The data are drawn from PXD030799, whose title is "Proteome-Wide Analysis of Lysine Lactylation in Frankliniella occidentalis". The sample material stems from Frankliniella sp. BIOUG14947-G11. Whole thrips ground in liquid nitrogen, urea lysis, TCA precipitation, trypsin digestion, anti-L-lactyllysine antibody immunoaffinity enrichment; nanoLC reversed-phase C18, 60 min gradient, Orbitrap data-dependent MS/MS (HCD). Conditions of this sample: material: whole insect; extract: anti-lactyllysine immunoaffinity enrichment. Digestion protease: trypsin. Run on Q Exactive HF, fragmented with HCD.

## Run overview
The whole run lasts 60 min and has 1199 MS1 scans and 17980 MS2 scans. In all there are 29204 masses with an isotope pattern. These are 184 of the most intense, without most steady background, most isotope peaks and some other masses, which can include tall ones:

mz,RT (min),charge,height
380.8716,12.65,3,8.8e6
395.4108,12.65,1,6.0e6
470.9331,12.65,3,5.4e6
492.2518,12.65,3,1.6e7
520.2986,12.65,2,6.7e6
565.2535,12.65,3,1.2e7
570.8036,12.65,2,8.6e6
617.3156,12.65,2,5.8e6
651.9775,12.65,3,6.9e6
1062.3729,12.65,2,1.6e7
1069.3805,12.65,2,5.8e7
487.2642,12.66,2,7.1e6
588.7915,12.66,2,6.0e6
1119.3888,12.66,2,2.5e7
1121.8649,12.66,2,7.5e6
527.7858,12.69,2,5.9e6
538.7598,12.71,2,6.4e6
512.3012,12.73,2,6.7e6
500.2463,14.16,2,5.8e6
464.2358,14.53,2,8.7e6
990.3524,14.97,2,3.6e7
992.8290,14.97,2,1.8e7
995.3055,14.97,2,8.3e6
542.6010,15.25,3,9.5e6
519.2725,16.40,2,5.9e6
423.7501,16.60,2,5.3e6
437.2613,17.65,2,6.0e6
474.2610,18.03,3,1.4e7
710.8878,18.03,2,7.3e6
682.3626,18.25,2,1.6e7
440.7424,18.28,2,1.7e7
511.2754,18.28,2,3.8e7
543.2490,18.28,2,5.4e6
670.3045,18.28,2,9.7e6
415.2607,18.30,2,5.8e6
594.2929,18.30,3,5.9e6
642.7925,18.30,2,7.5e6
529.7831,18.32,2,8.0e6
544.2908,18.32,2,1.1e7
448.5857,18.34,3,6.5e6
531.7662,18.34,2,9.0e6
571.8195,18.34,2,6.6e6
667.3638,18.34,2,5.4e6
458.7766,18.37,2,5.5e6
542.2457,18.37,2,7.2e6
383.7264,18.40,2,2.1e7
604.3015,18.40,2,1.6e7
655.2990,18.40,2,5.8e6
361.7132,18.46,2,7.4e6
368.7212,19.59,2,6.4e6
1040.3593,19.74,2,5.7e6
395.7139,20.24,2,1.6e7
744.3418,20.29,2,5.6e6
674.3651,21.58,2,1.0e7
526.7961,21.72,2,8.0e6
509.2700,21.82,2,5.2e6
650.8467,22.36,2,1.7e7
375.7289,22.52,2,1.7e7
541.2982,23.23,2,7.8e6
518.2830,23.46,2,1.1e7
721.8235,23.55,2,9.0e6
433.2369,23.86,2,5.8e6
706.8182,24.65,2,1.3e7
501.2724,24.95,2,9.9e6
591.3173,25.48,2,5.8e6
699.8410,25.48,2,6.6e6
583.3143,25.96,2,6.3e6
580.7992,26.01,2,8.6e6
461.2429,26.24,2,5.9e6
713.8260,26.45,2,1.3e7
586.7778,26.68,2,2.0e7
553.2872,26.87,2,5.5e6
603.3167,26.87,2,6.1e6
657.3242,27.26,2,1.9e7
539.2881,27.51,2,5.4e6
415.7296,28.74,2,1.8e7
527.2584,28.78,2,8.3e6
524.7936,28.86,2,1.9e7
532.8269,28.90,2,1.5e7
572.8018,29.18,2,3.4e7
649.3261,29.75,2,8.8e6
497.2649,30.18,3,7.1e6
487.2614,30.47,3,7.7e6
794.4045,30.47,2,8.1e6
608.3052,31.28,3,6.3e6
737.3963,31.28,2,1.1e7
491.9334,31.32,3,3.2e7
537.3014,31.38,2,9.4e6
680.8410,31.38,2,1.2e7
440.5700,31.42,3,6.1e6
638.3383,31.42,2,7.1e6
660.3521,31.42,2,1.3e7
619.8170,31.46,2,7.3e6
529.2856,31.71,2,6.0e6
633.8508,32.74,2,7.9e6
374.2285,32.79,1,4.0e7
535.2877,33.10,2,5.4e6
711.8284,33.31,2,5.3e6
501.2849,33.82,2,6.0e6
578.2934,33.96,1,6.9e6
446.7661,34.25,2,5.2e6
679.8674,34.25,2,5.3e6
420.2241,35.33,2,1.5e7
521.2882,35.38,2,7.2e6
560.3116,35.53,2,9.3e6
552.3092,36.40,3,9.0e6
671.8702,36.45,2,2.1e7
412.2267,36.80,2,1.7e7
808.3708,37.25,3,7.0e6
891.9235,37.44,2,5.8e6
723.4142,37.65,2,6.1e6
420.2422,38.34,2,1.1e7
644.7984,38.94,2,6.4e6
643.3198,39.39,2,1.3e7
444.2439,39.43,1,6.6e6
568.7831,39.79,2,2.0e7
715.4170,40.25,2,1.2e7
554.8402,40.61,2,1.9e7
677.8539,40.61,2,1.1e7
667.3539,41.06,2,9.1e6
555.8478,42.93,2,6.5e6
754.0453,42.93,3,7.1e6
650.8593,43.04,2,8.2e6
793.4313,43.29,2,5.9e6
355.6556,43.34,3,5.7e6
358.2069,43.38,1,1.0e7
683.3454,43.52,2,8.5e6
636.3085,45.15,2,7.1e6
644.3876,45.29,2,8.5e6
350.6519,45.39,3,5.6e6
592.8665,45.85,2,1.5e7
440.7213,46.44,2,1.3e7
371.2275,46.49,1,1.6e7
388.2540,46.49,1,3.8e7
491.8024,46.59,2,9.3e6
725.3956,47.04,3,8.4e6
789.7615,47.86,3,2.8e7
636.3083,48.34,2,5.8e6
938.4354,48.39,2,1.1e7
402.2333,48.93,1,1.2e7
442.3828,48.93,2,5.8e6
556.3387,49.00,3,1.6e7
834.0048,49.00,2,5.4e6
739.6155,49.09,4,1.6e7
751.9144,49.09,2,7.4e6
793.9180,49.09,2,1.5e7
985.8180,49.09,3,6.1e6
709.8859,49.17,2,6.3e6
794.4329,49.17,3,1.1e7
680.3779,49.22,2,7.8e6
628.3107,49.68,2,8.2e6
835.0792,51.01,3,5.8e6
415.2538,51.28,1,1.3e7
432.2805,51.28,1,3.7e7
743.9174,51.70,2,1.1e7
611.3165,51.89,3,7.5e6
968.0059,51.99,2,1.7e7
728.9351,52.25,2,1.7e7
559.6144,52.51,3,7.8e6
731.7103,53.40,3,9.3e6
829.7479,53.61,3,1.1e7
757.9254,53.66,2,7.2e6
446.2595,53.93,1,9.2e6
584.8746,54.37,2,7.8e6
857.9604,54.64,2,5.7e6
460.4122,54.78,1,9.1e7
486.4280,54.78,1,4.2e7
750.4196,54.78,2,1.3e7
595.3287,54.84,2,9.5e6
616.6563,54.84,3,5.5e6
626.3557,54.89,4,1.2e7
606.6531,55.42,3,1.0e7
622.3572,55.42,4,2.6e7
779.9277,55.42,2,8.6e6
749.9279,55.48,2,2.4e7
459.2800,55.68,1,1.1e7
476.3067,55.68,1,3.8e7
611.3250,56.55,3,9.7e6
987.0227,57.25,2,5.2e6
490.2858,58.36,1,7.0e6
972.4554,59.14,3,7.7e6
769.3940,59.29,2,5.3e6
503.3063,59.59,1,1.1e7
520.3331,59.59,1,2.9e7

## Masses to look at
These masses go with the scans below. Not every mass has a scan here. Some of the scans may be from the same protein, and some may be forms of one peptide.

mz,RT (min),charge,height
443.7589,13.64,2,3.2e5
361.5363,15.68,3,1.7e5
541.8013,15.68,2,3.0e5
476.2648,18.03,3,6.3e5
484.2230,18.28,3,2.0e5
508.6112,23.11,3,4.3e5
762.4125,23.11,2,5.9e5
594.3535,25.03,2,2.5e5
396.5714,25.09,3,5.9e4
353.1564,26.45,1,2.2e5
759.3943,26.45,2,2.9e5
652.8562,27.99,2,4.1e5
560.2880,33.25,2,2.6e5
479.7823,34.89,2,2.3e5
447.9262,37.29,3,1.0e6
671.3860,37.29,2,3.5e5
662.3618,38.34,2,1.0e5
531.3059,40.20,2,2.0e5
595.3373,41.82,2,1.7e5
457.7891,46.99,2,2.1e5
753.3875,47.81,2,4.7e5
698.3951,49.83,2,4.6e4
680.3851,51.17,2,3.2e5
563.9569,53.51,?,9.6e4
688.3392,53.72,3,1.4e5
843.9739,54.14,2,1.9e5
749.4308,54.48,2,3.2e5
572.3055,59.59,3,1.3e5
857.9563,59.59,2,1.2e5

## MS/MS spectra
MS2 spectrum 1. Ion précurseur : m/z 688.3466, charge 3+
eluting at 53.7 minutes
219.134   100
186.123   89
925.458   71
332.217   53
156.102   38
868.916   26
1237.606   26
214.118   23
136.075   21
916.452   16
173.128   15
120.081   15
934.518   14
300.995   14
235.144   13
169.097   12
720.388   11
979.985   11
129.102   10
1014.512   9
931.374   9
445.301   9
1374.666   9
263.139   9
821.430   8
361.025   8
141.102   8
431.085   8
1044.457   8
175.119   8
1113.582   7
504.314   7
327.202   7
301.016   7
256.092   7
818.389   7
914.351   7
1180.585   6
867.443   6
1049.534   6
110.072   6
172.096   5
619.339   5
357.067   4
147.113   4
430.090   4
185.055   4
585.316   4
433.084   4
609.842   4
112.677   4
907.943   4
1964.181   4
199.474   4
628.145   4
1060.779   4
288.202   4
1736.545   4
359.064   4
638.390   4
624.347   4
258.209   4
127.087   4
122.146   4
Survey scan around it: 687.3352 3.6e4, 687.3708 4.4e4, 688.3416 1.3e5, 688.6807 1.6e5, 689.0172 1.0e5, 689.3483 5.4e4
First choice: NVLTNFHGM(+15.99)DLTTDK(+72.02)LR
Reliability: 50%
What each peak is: 110.072: imm(H), 120.081: imm(F), 175.119: y1, 186.123: a2, 214.118: b2, 288.202: y2, 327.202: b3, 818.389: y13(2+), 868.916: y14(2+), 916.452: y15-H2O(2+), 925.458: y15(2+), 1180.585: y9, 1237.606: y10, 1374.666: y11

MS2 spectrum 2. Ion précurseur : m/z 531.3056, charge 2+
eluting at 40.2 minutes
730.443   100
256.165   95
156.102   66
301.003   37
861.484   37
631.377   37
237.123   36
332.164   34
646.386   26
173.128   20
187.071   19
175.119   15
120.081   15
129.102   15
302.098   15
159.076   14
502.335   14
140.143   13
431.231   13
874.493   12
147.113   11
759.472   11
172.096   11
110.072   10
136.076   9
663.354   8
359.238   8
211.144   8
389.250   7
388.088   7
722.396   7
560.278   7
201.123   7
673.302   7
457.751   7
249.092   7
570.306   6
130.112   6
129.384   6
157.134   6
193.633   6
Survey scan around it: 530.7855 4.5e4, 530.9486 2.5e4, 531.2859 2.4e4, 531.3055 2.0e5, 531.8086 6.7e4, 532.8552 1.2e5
First choice: K(+72.02)MVEIITR
Reliability: 90%
What each peak is: 173.128: a1, 175.119: y1, 332.164: b2, 389.250: y3, 431.231: b3, 502.335: y4, 560.278: b4, 631.377: y5, 730.443: y6, 861.484: y7

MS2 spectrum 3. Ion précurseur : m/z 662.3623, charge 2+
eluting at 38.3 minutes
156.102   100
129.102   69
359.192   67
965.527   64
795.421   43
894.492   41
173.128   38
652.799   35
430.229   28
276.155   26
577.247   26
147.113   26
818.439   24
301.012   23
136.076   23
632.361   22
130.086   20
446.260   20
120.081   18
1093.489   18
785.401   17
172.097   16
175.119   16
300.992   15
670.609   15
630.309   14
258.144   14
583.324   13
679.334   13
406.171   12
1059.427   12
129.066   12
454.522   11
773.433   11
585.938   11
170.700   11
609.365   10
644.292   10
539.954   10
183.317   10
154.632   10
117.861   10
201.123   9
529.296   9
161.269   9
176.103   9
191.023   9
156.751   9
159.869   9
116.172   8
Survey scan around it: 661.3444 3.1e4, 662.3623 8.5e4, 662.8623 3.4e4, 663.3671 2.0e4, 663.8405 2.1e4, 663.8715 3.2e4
First choice: TGK(+72.02)AVSYVGLKE
Reliability: 90%
What each peak is: 136.076: imm(Y), 258.144: y2-H2O, 276.155: y2, 359.192: b3, 430.229: b4, 446.260: y4, 529.296: b5, 583.324: y10(2+), 795.421: y7, 894.492: y8, 965.527: y9

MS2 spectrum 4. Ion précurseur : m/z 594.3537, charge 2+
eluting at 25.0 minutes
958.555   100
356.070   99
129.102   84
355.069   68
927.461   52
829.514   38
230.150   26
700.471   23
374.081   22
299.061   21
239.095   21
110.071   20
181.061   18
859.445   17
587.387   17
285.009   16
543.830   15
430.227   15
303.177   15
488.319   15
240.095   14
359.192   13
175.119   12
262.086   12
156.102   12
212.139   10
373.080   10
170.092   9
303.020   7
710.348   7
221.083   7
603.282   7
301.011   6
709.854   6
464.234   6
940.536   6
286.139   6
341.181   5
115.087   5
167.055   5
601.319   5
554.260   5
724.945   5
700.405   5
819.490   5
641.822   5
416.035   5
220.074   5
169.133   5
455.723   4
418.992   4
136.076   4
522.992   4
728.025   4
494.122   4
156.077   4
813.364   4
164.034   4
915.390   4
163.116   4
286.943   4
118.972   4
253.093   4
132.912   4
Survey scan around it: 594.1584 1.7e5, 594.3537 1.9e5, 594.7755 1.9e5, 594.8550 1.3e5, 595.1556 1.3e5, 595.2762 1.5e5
First choice: TKEELVK(+72.02)IR
Reliability: 90%
What each peak is: 175.119: y1, 212.139: b2-H2O, 230.150: b2, 341.181: b3-H2O, 359.192: b3, 488.319: y3, 543.830: y8(2+), 587.387: y4, 601.319: b5, 700.471: y5, 829.514: y6, 958.555: y7

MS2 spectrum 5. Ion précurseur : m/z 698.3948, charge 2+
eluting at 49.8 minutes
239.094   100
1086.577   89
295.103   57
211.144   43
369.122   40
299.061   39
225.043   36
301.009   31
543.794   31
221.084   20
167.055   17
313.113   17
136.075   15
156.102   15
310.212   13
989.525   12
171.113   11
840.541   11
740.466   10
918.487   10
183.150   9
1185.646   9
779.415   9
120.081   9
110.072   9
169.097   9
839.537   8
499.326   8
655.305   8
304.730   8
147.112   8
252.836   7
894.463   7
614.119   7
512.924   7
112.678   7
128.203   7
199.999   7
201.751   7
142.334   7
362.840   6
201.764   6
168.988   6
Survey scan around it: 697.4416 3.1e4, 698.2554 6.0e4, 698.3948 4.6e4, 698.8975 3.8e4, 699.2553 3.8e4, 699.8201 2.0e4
First choice: LPVPALDDTVK(+72.02)R
Reliability: 40%
What each peak is: 183.150: a2, 211.144: b2, 310.212: b3, 543.794: y9(2+), 918.487: y7, 989.525: y8, 1086.577: y9, 1185.646: y10

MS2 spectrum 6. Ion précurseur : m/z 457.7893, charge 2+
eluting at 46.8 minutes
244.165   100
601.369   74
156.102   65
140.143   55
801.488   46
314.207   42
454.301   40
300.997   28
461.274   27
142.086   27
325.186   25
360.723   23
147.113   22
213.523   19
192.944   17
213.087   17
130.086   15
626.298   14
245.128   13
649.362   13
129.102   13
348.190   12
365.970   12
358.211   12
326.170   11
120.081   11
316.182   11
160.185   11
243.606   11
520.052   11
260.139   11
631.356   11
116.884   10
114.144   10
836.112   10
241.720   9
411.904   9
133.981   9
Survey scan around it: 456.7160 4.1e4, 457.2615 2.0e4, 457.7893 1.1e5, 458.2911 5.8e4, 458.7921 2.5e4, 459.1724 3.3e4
First choice: IK(+72.02)FPLPK
Reliability: 90%
What each peak is: 120.081: imm(F), 129.102: y1-H2O, 130.086: y1-NH3, 147.113: y1, 244.165: y2, 245.128: internal-FP, 314.207: b2, 348.190: internal-K(+72.02)F, 358.211: internal-FPL, 454.301: y4, 461.274: b3, 601.369: y5, 801.488: y6

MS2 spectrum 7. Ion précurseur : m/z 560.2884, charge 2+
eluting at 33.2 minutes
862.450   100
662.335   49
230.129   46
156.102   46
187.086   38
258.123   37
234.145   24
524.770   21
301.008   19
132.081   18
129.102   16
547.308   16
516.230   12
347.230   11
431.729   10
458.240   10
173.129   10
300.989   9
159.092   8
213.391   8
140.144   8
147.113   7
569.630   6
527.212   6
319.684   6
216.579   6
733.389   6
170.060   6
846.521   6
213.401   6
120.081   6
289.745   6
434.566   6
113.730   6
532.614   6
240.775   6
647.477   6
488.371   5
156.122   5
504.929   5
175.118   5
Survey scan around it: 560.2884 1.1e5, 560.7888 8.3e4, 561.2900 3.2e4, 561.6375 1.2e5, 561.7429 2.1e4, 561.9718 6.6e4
First choice: AWK(+72.02)DAEISK
Reliability: 90%
What each peak is: 129.102: y1-H2O, 147.113: y1, 159.092: imm(W), 230.129: a2, 234.145: y2, 258.123: b2, 347.230: y3, 431.729: y7(2+), 458.240: b3, 516.230: internal-K(+72.02)DAE, 524.770: y8(2+), 547.308: y5, 662.335: y6, 862.450: y7

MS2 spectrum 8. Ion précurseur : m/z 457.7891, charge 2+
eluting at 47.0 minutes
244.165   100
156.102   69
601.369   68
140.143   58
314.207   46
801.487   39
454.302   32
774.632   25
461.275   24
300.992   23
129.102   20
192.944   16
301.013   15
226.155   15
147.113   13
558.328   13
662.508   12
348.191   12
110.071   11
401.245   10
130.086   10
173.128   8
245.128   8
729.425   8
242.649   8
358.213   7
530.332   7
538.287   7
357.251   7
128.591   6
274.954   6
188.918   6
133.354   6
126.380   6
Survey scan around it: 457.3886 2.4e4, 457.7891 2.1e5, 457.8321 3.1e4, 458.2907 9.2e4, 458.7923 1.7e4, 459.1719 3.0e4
Same precursor as scan 6 and at about the same time. The peaks in common include that scan's b2, b3, y1, y2, y4, y5 and y6.
First choice: IK(+72.02)FPLPK
Reliability: 90%
What each peak is: 129.102: y1-H2O, 130.086: y1-NH3, 147.113: y1, 226.155: y2-H2O, 244.165: y2, 245.128: internal-FP, 314.207: b2, 348.191: internal-K(+72.02)F, 357.251: y3, 358.213: internal-FPL, 401.245: y6(2+), 454.302: y4, 461.275: b3, 530.332: a4, 558.328: b4, 601.369: y5, 801.487: y6

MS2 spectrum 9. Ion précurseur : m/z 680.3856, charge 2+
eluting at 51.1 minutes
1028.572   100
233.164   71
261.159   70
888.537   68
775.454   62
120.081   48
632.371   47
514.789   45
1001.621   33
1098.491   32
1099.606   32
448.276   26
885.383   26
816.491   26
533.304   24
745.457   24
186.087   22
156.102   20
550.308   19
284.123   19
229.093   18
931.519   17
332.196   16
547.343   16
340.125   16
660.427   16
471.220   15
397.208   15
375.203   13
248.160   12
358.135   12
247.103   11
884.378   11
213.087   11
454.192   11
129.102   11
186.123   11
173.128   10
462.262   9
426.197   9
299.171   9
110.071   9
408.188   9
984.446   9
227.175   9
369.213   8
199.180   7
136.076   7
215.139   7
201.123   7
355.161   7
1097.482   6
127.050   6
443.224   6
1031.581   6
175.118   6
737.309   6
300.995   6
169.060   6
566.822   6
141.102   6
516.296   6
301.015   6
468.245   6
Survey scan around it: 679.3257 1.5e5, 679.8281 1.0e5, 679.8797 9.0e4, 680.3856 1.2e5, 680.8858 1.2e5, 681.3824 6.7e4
First choice: IFAPDAIVAK(+72.02)SR
Reliability: 90%
What each peak is: 120.081: imm(F), 175.118: y1, 213.087: internal-PD, 233.164: a2, 261.159: b2, 284.123: internal-APD, 332.196: b3, 355.161: internal-APDA, 397.208: internal-PDAI, 462.262: y3, 514.789: y9(2+), 533.304: y4, 550.308: y10(2+), 632.371: y5, 745.457: y6, 816.491: y7, 931.519: y8, 1028.572: y9, 1099.606: y10

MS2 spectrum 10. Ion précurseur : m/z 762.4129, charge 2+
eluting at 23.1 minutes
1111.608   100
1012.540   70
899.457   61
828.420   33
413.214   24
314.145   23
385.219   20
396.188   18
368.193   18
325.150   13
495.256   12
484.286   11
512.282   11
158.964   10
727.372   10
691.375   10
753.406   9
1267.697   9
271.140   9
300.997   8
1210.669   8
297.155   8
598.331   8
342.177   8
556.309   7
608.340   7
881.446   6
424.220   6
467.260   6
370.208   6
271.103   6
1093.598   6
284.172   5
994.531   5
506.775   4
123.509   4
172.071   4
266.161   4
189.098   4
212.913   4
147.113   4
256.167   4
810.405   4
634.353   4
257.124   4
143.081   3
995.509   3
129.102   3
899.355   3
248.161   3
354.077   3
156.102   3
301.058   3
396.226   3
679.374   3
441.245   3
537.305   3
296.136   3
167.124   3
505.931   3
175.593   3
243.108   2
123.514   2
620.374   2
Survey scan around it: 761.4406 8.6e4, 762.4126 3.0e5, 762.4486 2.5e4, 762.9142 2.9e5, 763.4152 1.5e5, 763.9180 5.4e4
First choice: AANGVVLATENK(+72.02)HK
Reliability: 90%
What each peak is: 129.102: y1-H2O, 143.081: b2, 147.113: y1, 172.071: internal-NG, 243.108: internal-ANG, 256.167: internal-GVV, 257.124: b3, 266.161: y2-H2O, 271.140: internal-NGV, 284.172: y2, 296.136: b4-H2O, 314.145: b4, 342.177: internal-ANGV, 370.208: internal-NGVV, 385.219: a5, 396.188: b5-NH3, 413.214: b5, 467.260: y3-NH3, 484.286: y3, 495.256: b6-NH3, 506.775: y8(2+), 512.282: b6, 556.309: y9(2+), 598.331: y4, 608.340: b7-NH3, 634.353: y11(2+), 679.374: b8-NH3, 691.375: y12(2+), 727.372: y5, 753.406: parent-H2O(2+), 810.405: y6-H2O, 828.420: y6, 881.446: y7-H2O, 899.457: y7, 994.531: y8-H2O, 995.509: y8-NH3, 1012.540: y8, 1093.598: y9-H2O, 1111.608: y9, 1210.669: y10, 1267.697: y11

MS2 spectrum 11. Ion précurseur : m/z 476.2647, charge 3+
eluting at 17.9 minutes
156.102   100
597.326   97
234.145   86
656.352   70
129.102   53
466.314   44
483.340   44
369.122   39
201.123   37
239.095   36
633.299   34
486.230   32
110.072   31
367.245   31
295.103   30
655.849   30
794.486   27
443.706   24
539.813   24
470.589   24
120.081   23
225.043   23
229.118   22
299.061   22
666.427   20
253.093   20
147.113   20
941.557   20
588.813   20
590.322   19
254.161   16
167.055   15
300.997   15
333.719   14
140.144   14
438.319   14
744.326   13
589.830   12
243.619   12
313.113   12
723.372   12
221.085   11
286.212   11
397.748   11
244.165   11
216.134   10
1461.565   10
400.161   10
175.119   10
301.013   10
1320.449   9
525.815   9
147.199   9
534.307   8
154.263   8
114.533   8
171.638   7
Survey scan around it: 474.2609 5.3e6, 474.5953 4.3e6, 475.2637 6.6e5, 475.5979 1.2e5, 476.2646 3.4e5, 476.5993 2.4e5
First choice: RPLVK(+72.02)QFHDSK
Reliability: 90%
What each peak is: 110.072: imm(H), 120.081: imm(F), 129.102: y1-H2O, 147.113: y1, 175.119: b3-H2O(2+), 216.134: y2-H2O, 234.145: y2, 243.619: y4(2+), 253.093: internal-HD, 254.161: b2, 333.719: b5(2+), 367.245: b3, 397.748: b6(2+), 400.161: internal-FHD, 438.319: a4, 466.314: b4, 470.589: parent-NH3(3+), 486.230: y4, 539.813: b8(2+), 588.813: b9-NH3(2+), 597.326: b9(2+), 633.299: y5, 666.427: b5, 744.326: y6-NH3, 794.486: b6, 941.557: b7

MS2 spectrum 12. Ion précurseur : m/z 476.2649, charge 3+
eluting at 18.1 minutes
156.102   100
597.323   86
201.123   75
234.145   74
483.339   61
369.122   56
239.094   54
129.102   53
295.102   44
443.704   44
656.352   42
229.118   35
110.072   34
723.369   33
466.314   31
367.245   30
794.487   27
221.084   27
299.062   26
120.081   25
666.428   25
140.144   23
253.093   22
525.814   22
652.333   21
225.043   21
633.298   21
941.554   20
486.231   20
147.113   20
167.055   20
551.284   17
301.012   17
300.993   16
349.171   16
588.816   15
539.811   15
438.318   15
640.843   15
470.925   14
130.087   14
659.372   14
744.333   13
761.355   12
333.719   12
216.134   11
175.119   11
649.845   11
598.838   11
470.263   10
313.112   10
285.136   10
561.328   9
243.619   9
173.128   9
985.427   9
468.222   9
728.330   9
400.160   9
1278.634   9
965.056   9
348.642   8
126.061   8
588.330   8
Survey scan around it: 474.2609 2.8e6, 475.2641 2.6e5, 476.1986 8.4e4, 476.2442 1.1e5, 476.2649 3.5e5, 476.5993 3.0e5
The same precursor as scan 11 and at about the same time. Shared peaks include that scan's b7, b8(2+), b9(2+), y1, y2, y4, y4(2+) and y5.
First choice: RPLVK(+72.02)QFHDSK
Reliability: 90%
What each peak is: 110.072: imm(H), 120.081: imm(F), 129.102: y1-H2O, 130.087: y1-NH3, 147.113: y1, 175.119: b3-H2O(2+), 216.134: y2-H2O, 234.145: y2, 243.619: y4(2+), 333.719: b5(2+), 349.171: y3, 367.245: b3, 400.160: internal-FHD, 438.318: a4, 466.314: b4, 468.222: y4-H2O, 470.263: parent-H2O(3+), 486.231: y4, 539.811: b8(2+), 588.816: b9-NH3(2+), 597.323: b9(2+), 633.298: y5, 640.843: b10(2+), 666.428: b5, 744.333: y6-NH3, 761.355: y6, 794.487: b6, 941.554: b7

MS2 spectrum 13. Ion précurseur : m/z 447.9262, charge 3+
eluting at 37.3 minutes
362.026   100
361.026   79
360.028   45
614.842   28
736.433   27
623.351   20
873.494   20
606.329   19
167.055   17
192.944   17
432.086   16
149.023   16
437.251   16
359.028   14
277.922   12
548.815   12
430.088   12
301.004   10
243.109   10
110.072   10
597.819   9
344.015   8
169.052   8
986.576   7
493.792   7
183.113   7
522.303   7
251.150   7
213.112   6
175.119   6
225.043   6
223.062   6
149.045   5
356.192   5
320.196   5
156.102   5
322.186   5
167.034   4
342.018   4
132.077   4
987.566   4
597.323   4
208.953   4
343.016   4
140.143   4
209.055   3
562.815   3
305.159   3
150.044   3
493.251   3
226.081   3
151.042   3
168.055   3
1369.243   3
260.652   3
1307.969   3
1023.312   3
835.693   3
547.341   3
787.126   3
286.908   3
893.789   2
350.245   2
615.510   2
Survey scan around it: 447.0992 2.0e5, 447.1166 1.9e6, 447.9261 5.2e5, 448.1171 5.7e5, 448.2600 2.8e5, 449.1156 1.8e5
First choice: LNQLHLTK(+72.02)FR
Reliability: 90%
What each peak is: 110.072: imm(H), 175.119: y1, 305.159: y2-NH3, 322.186: y2, 356.192: b3, 437.251: y6(2+), 493.251: internal-NQLH, 493.792: y7(2+), 522.303: y3, 548.815: y8-H2O(2+), 606.329: b5, 614.842: y9(2+), 623.351: y4, 736.433: y5, 873.494: y6, 986.576: y7

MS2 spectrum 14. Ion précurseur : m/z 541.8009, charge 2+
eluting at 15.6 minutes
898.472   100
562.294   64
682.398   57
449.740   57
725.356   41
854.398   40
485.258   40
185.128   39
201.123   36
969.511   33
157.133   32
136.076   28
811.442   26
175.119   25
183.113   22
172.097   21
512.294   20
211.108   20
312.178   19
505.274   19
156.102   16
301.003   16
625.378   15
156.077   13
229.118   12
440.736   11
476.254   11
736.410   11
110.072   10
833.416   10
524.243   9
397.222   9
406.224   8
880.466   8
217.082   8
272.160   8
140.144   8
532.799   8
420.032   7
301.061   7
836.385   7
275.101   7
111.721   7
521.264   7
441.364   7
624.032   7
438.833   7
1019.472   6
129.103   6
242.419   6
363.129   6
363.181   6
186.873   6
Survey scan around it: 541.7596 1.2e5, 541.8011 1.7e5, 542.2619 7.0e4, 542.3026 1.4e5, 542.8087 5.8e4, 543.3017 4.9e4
First choice: IASEGLK(+72.02)HR
Reliability: 90%
What each peak is: 110.072: imm(H), 157.133: a2, 175.119: y1, 185.128: b2, 217.082: internal-SE, 272.160: b3, 312.178: y2, 397.222: y6-H2O(2+), 406.224: y6(2+), 440.736: y7-H2O(2+), 449.740: y7(2+), 476.254: y8-H2O(2+), 485.258: y8(2+), 512.294: y3, 532.799: parent-H2O(2+), 625.378: y4, 682.398: y5, 811.442: y6, 880.466: y7-H2O, 898.472: y7, 969.511: y8

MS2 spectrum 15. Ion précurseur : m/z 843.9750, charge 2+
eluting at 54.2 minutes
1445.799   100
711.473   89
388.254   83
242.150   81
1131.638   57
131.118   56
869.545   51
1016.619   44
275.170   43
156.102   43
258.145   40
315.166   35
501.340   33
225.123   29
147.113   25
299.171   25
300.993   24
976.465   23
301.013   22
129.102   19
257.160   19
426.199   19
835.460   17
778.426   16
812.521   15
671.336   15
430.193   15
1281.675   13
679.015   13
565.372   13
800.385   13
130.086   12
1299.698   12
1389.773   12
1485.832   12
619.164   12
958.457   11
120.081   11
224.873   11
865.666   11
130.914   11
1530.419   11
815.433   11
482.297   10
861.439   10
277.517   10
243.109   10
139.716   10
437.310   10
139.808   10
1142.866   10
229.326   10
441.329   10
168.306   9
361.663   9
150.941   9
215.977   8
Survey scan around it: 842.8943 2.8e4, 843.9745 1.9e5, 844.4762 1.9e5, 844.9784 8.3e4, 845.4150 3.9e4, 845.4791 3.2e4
First choice: LQGGK(+72.02)DFGTPLIIQK
Reliability: 90%
What each peak is: 120.081: imm(F), 129.102: y1-H2O, 130.086: y1-NH3, 147.113: y1, 225.123: b2-NH3, 242.150: b2, 243.109: internal-QGG, 257.160: y2-H2O, 258.145: y2-NH3, 275.170: y2, 299.171: b3, 315.166: internal-GGK(+72.02), 388.254: y3, 430.193: internal-GGK(+72.02)D, 437.310: internal-PLII, 501.340: y4, 565.372: internal-PLIIQ, 671.336: b6, 711.473: y6, 778.426: y14-H2O(2+), 800.385: b7-H2O, 812.521: y7, 835.460: parent-NH3(2+), 869.545: y8, 958.457: b9-H2O, 976.465: b9, 1016.619: y9, 1131.638: y10, 1281.675: b12-H2O, 1299.698: b12, 1445.799: y13

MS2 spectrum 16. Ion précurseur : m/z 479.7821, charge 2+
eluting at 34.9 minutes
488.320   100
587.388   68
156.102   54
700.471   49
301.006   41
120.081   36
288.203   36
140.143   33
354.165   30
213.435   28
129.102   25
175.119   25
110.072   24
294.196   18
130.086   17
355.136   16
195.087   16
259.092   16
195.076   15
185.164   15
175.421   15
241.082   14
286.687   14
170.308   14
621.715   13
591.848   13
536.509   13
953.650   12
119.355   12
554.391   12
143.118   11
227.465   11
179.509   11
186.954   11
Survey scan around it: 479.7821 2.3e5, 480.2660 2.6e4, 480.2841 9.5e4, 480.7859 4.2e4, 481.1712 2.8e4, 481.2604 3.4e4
Relative to scan 4, this peptide measures about 229.14 Da lighter. Recurring here: scan 4's y1, y3, y4 and y5.
First choice: EELVK(+72.02)IR
Reliability: 90%
What each peak is: 175.119: y1, 241.082: b2-H2O, 259.092: b2, 288.203: y2, 294.196: y4(2+), 354.165: b3-H2O, 488.320: y3, 587.388: y4, 700.471: y5

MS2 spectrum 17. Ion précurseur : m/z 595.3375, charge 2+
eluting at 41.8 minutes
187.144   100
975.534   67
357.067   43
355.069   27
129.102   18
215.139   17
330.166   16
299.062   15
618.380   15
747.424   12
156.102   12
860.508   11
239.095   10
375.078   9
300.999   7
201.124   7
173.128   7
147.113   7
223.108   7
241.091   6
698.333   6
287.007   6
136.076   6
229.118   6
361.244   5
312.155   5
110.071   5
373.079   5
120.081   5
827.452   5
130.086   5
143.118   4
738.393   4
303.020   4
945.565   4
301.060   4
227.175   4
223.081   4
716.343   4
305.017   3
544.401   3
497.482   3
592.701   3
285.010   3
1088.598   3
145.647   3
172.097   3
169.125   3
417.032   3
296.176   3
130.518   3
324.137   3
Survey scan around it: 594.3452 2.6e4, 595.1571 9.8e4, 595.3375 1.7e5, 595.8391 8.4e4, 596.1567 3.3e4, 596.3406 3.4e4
First choice: TIDLEGK(+72.02)TIK
Reliability: 90%
What each peak is: 129.102: y1-H2O, 130.086: y1-NH3, 147.113: y1, 187.144: a2, 201.124: internal-ID-CO, 215.139: b2, 229.118: internal-ID, 312.155: b3-H2O, 330.166: b3, 361.244: y3, 618.380: y5, 747.424: y6, 860.508: y7, 975.534: y8

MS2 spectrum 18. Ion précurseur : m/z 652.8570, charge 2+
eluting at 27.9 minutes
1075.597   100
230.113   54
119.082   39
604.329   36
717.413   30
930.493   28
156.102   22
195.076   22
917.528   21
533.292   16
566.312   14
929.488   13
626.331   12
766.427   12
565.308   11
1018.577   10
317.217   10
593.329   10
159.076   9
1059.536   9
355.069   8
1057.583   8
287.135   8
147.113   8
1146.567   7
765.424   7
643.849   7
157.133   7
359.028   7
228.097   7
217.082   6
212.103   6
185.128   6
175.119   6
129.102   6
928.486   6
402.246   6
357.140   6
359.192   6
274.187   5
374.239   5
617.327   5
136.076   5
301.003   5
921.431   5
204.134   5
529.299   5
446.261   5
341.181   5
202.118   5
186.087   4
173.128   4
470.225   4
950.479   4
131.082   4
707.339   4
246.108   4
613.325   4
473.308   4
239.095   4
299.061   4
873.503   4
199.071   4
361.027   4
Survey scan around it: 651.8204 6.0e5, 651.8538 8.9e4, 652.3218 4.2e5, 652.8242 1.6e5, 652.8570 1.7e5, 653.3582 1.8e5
First choice: TQGTK(+72.02)IASEGLK
Reliability: 90%
What each peak is: 129.102: y1-H2O, 131.082: internal-GT-CO, 147.113: y1, 157.133: internal-IA-CO, 159.076: internal-GT, 185.128: internal-IA, 186.087: internal-QG, 199.071: internal-SE-H2O, 202.118: a2, 212.103: b2-H2O, 217.082: internal-SE, 230.113: b2, 287.135: b3, 317.217: y3, 341.181: internal-GTK(+72.02)-H2O, 359.192: internal-GTK(+72.02), 446.261: y4, 529.299: y10-H2O(2+), 533.292: y5, 593.329: y11-H2O(2+), 604.329: y6, 643.849: parent-H2O(2+), 717.413: y7, 917.528: y8, 1018.577: y9, 1057.583: y10-H2O, 1075.597: y10

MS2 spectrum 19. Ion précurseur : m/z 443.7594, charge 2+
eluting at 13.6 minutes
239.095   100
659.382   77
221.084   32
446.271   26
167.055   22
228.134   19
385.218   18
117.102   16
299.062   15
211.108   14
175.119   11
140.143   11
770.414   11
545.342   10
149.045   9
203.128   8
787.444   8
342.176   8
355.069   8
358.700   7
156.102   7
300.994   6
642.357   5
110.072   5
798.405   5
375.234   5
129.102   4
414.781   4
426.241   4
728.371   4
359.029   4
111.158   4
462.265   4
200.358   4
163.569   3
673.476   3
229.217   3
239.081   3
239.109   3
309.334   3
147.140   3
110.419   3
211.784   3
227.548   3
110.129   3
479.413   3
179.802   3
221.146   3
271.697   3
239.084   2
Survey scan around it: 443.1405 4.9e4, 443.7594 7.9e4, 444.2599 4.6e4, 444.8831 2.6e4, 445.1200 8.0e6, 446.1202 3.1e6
First choice: VQNVAK(+72.02)R
Reliability: 90%
What each peak is: 175.119: y1, 211.108: b2-NH3, 228.134: b2, 342.176: b3, 375.234: y2, 446.271: y3, 545.342: y4, 642.357: y5-NH3, 659.382: y5, 770.414: y6-NH3, 787.444: y6

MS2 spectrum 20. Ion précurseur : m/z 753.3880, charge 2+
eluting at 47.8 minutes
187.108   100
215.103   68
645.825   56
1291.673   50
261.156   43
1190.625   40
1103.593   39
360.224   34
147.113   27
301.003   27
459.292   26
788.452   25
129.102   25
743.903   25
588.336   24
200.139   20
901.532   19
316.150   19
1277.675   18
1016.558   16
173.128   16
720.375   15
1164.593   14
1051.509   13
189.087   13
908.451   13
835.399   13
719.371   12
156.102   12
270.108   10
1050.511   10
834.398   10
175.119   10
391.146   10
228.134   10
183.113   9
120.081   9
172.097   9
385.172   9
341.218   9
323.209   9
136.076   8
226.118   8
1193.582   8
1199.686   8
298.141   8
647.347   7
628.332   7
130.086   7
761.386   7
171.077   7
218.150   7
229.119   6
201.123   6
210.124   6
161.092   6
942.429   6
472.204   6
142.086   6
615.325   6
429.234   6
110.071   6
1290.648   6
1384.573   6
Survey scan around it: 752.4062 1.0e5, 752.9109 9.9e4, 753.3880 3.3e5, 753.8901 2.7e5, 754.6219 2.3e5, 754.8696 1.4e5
First choice: DVTSSDLK(+72.02)EVVNK
Reliability: 90%
What each peak is: 129.102: y1-H2O, 130.086: y1-NH3, 147.113: y1, 161.092: internal-TS-CO, 171.077: internal-TS-H2O, 173.128: internal-VT-CO, 183.113: internal-VT-H2O, 187.108: a2, 189.087: internal-TS, 201.123: internal-VT, 215.103: b2, 229.119: internal-DL, 261.156: y2, 298.141: b3-H2O, 316.150: b3, 360.224: y3, 385.172: b4-H2O, 391.146: internal-TSSD, 429.234: internal-DLK(+72.02), 459.292: y4, 472.204: b5-H2O, 588.336: y5, 788.452: y6, 901.532: y7, 1016.558: y8, 1103.593: y9, 1190.625: y10, 1291.673: y11

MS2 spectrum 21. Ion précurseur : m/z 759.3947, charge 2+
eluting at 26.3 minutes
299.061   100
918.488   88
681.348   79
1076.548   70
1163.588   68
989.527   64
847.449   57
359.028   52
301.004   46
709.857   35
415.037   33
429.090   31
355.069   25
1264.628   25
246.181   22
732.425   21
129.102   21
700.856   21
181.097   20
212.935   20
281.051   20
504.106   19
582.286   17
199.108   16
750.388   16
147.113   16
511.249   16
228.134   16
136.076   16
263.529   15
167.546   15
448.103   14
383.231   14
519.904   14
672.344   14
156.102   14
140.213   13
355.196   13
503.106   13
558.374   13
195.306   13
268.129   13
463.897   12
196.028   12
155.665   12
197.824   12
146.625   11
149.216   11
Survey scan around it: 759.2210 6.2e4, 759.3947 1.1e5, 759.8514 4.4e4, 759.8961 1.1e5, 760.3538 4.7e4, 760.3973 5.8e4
First choice: VGPTSSAADTANK(+72.02)VK
Reliability: 85%
What each peak is: 129.102: a2, 147.113: y1, 181.097: internal-PT-H2O, 199.108: internal-PT, 246.181: y2, 355.196: b4, 511.249: b6-H2O, 582.286: b7-H2O, 672.344: y13-H2O(2+), 681.348: y13(2+), 700.856: y14-H2O(2+), 709.857: y14(2+), 732.425: y6, 750.388: parent-H2O(2+), 847.449: y7, 918.488: y8, 989.527: y9, 1076.548: y10, 1163.588: y11, 1264.628: y12

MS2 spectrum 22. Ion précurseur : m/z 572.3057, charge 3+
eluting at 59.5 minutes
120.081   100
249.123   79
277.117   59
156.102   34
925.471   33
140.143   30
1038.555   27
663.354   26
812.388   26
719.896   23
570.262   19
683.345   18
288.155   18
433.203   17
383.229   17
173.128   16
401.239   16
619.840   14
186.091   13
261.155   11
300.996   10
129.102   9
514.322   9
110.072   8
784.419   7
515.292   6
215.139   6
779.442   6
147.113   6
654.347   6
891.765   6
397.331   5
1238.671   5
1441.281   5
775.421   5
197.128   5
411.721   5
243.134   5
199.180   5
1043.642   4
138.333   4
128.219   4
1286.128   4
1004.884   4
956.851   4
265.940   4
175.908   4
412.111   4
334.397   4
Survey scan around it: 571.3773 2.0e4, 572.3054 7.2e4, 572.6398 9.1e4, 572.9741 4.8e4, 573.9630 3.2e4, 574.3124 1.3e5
First choice: FELSK(+72.02)LLELHGDGGK
Reliability: 90%
What each peak is: 110.072: imm(H), 120.081: imm(F), 129.102: y1-H2O, 147.113: y1, 215.139: internal-EL-CO, 243.134: internal-EL, 249.123: a2, 261.155: y3, 277.117: b2, 288.155: internal-SK(+72.02), 383.229: internal-LSK(+72.02)-H2O, 401.239: internal-LSK(+72.02), 433.203: y5, 514.322: internal-LSK(+72.02)L, 570.262: y6, 619.840: y11(2+), 654.347: y12-H2O(2+), 663.354: y12(2+), 683.345: y7, 719.896: y13(2+), 784.419: y14(2+), 812.388: y8, 925.471: y9, 1038.555: y10, 1238.671: y11

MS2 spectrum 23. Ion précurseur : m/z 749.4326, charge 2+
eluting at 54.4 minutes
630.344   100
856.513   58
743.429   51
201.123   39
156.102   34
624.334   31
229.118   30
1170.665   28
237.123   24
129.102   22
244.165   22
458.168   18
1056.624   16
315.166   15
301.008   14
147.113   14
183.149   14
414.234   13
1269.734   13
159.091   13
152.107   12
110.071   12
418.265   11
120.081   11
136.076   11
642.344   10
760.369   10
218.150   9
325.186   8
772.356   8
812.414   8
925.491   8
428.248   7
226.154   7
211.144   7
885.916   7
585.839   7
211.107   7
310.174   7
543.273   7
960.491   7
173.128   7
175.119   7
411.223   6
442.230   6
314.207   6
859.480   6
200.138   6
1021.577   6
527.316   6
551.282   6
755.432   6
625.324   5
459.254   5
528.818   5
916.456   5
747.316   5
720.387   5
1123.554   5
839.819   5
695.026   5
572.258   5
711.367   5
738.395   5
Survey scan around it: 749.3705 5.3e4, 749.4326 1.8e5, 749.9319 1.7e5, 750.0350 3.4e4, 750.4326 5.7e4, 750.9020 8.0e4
First choice: EVVNK(+72.02)LLPDSIAK
Reliability: 90%
What each peak is: 129.102: y1-H2O, 147.113: y1, 183.149: internal-LP-CO, 200.138: y2-H2O, 201.123: a2, 211.107: b2-H2O, 211.144: internal-LP, 218.150: y2, 229.118: b2, 310.174: b3-H2O, 314.207: y3-NH3, 315.166: internal-NK(+72.02), 414.234: a4, 418.265: y4, 428.248: internal-NK(+72.02)L, 442.230: b4, 527.316: internal-VNK(+72.02)L, 528.818: y9(2+), 585.839: y10(2+), 624.334: b5-H2O, 625.324: b5-NH3, 630.344: y6, 642.344: b5, 738.395: b6-NH3, 743.429: y7, 755.432: b6, 856.513: y8, 1056.624: y9, 1170.665: y10, 1269.734: y11

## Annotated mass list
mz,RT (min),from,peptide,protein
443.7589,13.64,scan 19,VQNVAK(+72.02)R,Large ribosomal subunit protein eL14 (A0A6J1T0R6)
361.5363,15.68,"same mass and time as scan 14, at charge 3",IASEGLK(+72.02)HR,Small ribosomal subunit protein eS1 (A0A6J1SU74)
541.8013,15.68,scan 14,IASEGLK(+72.02)HR,Small ribosomal subunit protein eS1 (A0A6J1SU74)
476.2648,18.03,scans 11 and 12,RPLVK(+72.02)QFHDSK,60S ribosomal protein L18a (A0A6J1TS31)
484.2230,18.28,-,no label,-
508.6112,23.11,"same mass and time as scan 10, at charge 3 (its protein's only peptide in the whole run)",AANGVVLATENK(+72.02)HK,Proteasome subunit alpha type (A0A6J1S5Y5) (rests on one peptide)
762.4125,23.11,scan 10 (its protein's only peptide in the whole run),AANGVVLATENK(+72.02)HK,Proteasome subunit alpha type (A0A6J1S5Y5) (rests on one peptide)
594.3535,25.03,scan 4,TKEELVK(+72.02)IR,Large ribosomal subunit protein eL14 (A0A6J1T0R6)
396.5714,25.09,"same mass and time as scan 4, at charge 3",TKEELVK(+72.02)IR,Large ribosomal subunit protein eL14 (A0A6J1T0R6)
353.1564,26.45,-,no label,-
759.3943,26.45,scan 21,VGPTSSAADTANK(+72.02)VK,Ras-related protein Rab-1A (A0A6J1TCU7)
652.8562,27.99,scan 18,TQGTK(+72.02)IASEGLK,Small ribosomal subunit protein eS1 (A0A6J1SU74)
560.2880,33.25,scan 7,AWK(+72.02)DAEISK,Large ribosomal subunit protein eL14 (A0A6J1T0R6)
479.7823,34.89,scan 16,EELVK(+72.02)IR,Large ribosomal subunit protein eL14 (A0A6J1T0R6)
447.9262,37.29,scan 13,LNQLHLTK(+72.02)FR,Large ribosomal subunit protein eL14 (A0A6J1T0R6)
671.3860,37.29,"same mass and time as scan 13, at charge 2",LNQLHLTK(+72.02)FR,Large ribosomal subunit protein eL14 (A0A6J1T0R6)
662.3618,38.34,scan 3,TGK(+72.02)AVSYVGLKE,Copper transport protein ATOX1 (A0A6J1SJX9)
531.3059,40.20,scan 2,K(+72.02)MVEIITR,Small ribosomal subunit protein eS1 (A0A6J1SU74)
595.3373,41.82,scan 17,TIDLEGK(+72.02)TIK,Ras-related protein Rab-1A (A0A6J1TCU7)
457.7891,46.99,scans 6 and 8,IK(+72.02)FPLPK,60S ribosomal protein L18a (A0A6J1TS31)
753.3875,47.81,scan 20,DVTSSDLK(+72.02)EVVNK,Small ribosomal subunit protein eS1 (A0A6J1SU74)
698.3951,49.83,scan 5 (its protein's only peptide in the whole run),LPVPALDDTVK(+72.02)R (only a guess),"carnitine O-palmitoyltransferase (A0A6J1RYJ7), if the peptide is right (rests on one peptide)"
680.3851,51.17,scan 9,IFAPDAIVAK(+72.02)SR,60S ribosomal protein L18a (A0A6J1TS31)
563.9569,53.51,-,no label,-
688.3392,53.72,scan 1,NVLTNFHGM(+15.99)DLTTDK(+72.02)LR (uncertain),"Small ribosomal subunit protein eS1 (A0A6J1SU74), if the peptide is right"
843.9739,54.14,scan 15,LQGGK(+72.02)DFGTPLIIQK,PDZ and LIM domain protein Zasp isoform X1 (A0A9C6XUA9)
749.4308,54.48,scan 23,EVVNK(+72.02)LLPDSIAK,Small ribosomal subunit protein eS1 (A0A6J1SU74)
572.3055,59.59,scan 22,FELSK(+72.02)LLELHGDGGK,Small ribosomal subunit protein eS1 (A0A6J1SU74)
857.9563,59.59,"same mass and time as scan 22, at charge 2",FELSK(+72.02)LLELHGDGGK,Small ribosomal subunit protein eS1 (A0A6J1SU74)

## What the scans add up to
- Scans 2, 14, 18, 20, 22 and 23: 6 peptides of Small ribosomal subunit protein eS1 (LOC113210575, A0A6J1SU74, Frankliniella occidentalis). These scans cover residues 52-65, 171-199 and 227-241 of its 264 residues. Scan 1 may belong here too.
- Scans 4, 7, 13, 16 and 19: 5 peptides of Large ribosomal subunit protein eL14 (LOC113212243, A0A6J1T0R6, Frankliniella occidentalis). These scans cover residues 52-61, 76-84, 95-101 and 144-152 of its 169 residues.
- Scans 6, 8, 9, 11 and 12: 3 peptides of 60S ribosomal protein L18a (LOC113218254, A0A6J1TS31, Frankliniella occidentalis). These scans cover residues 31-42 and 138-155 of its 176 residues.
- Scans 17 and 21: 2 peptides of Ras-related protein Rab-1A (LOC113215643, A0A6J1TCU7, Frankliniella occidentalis). These scans cover residues 49-58 and 173-187 of its 202 residues.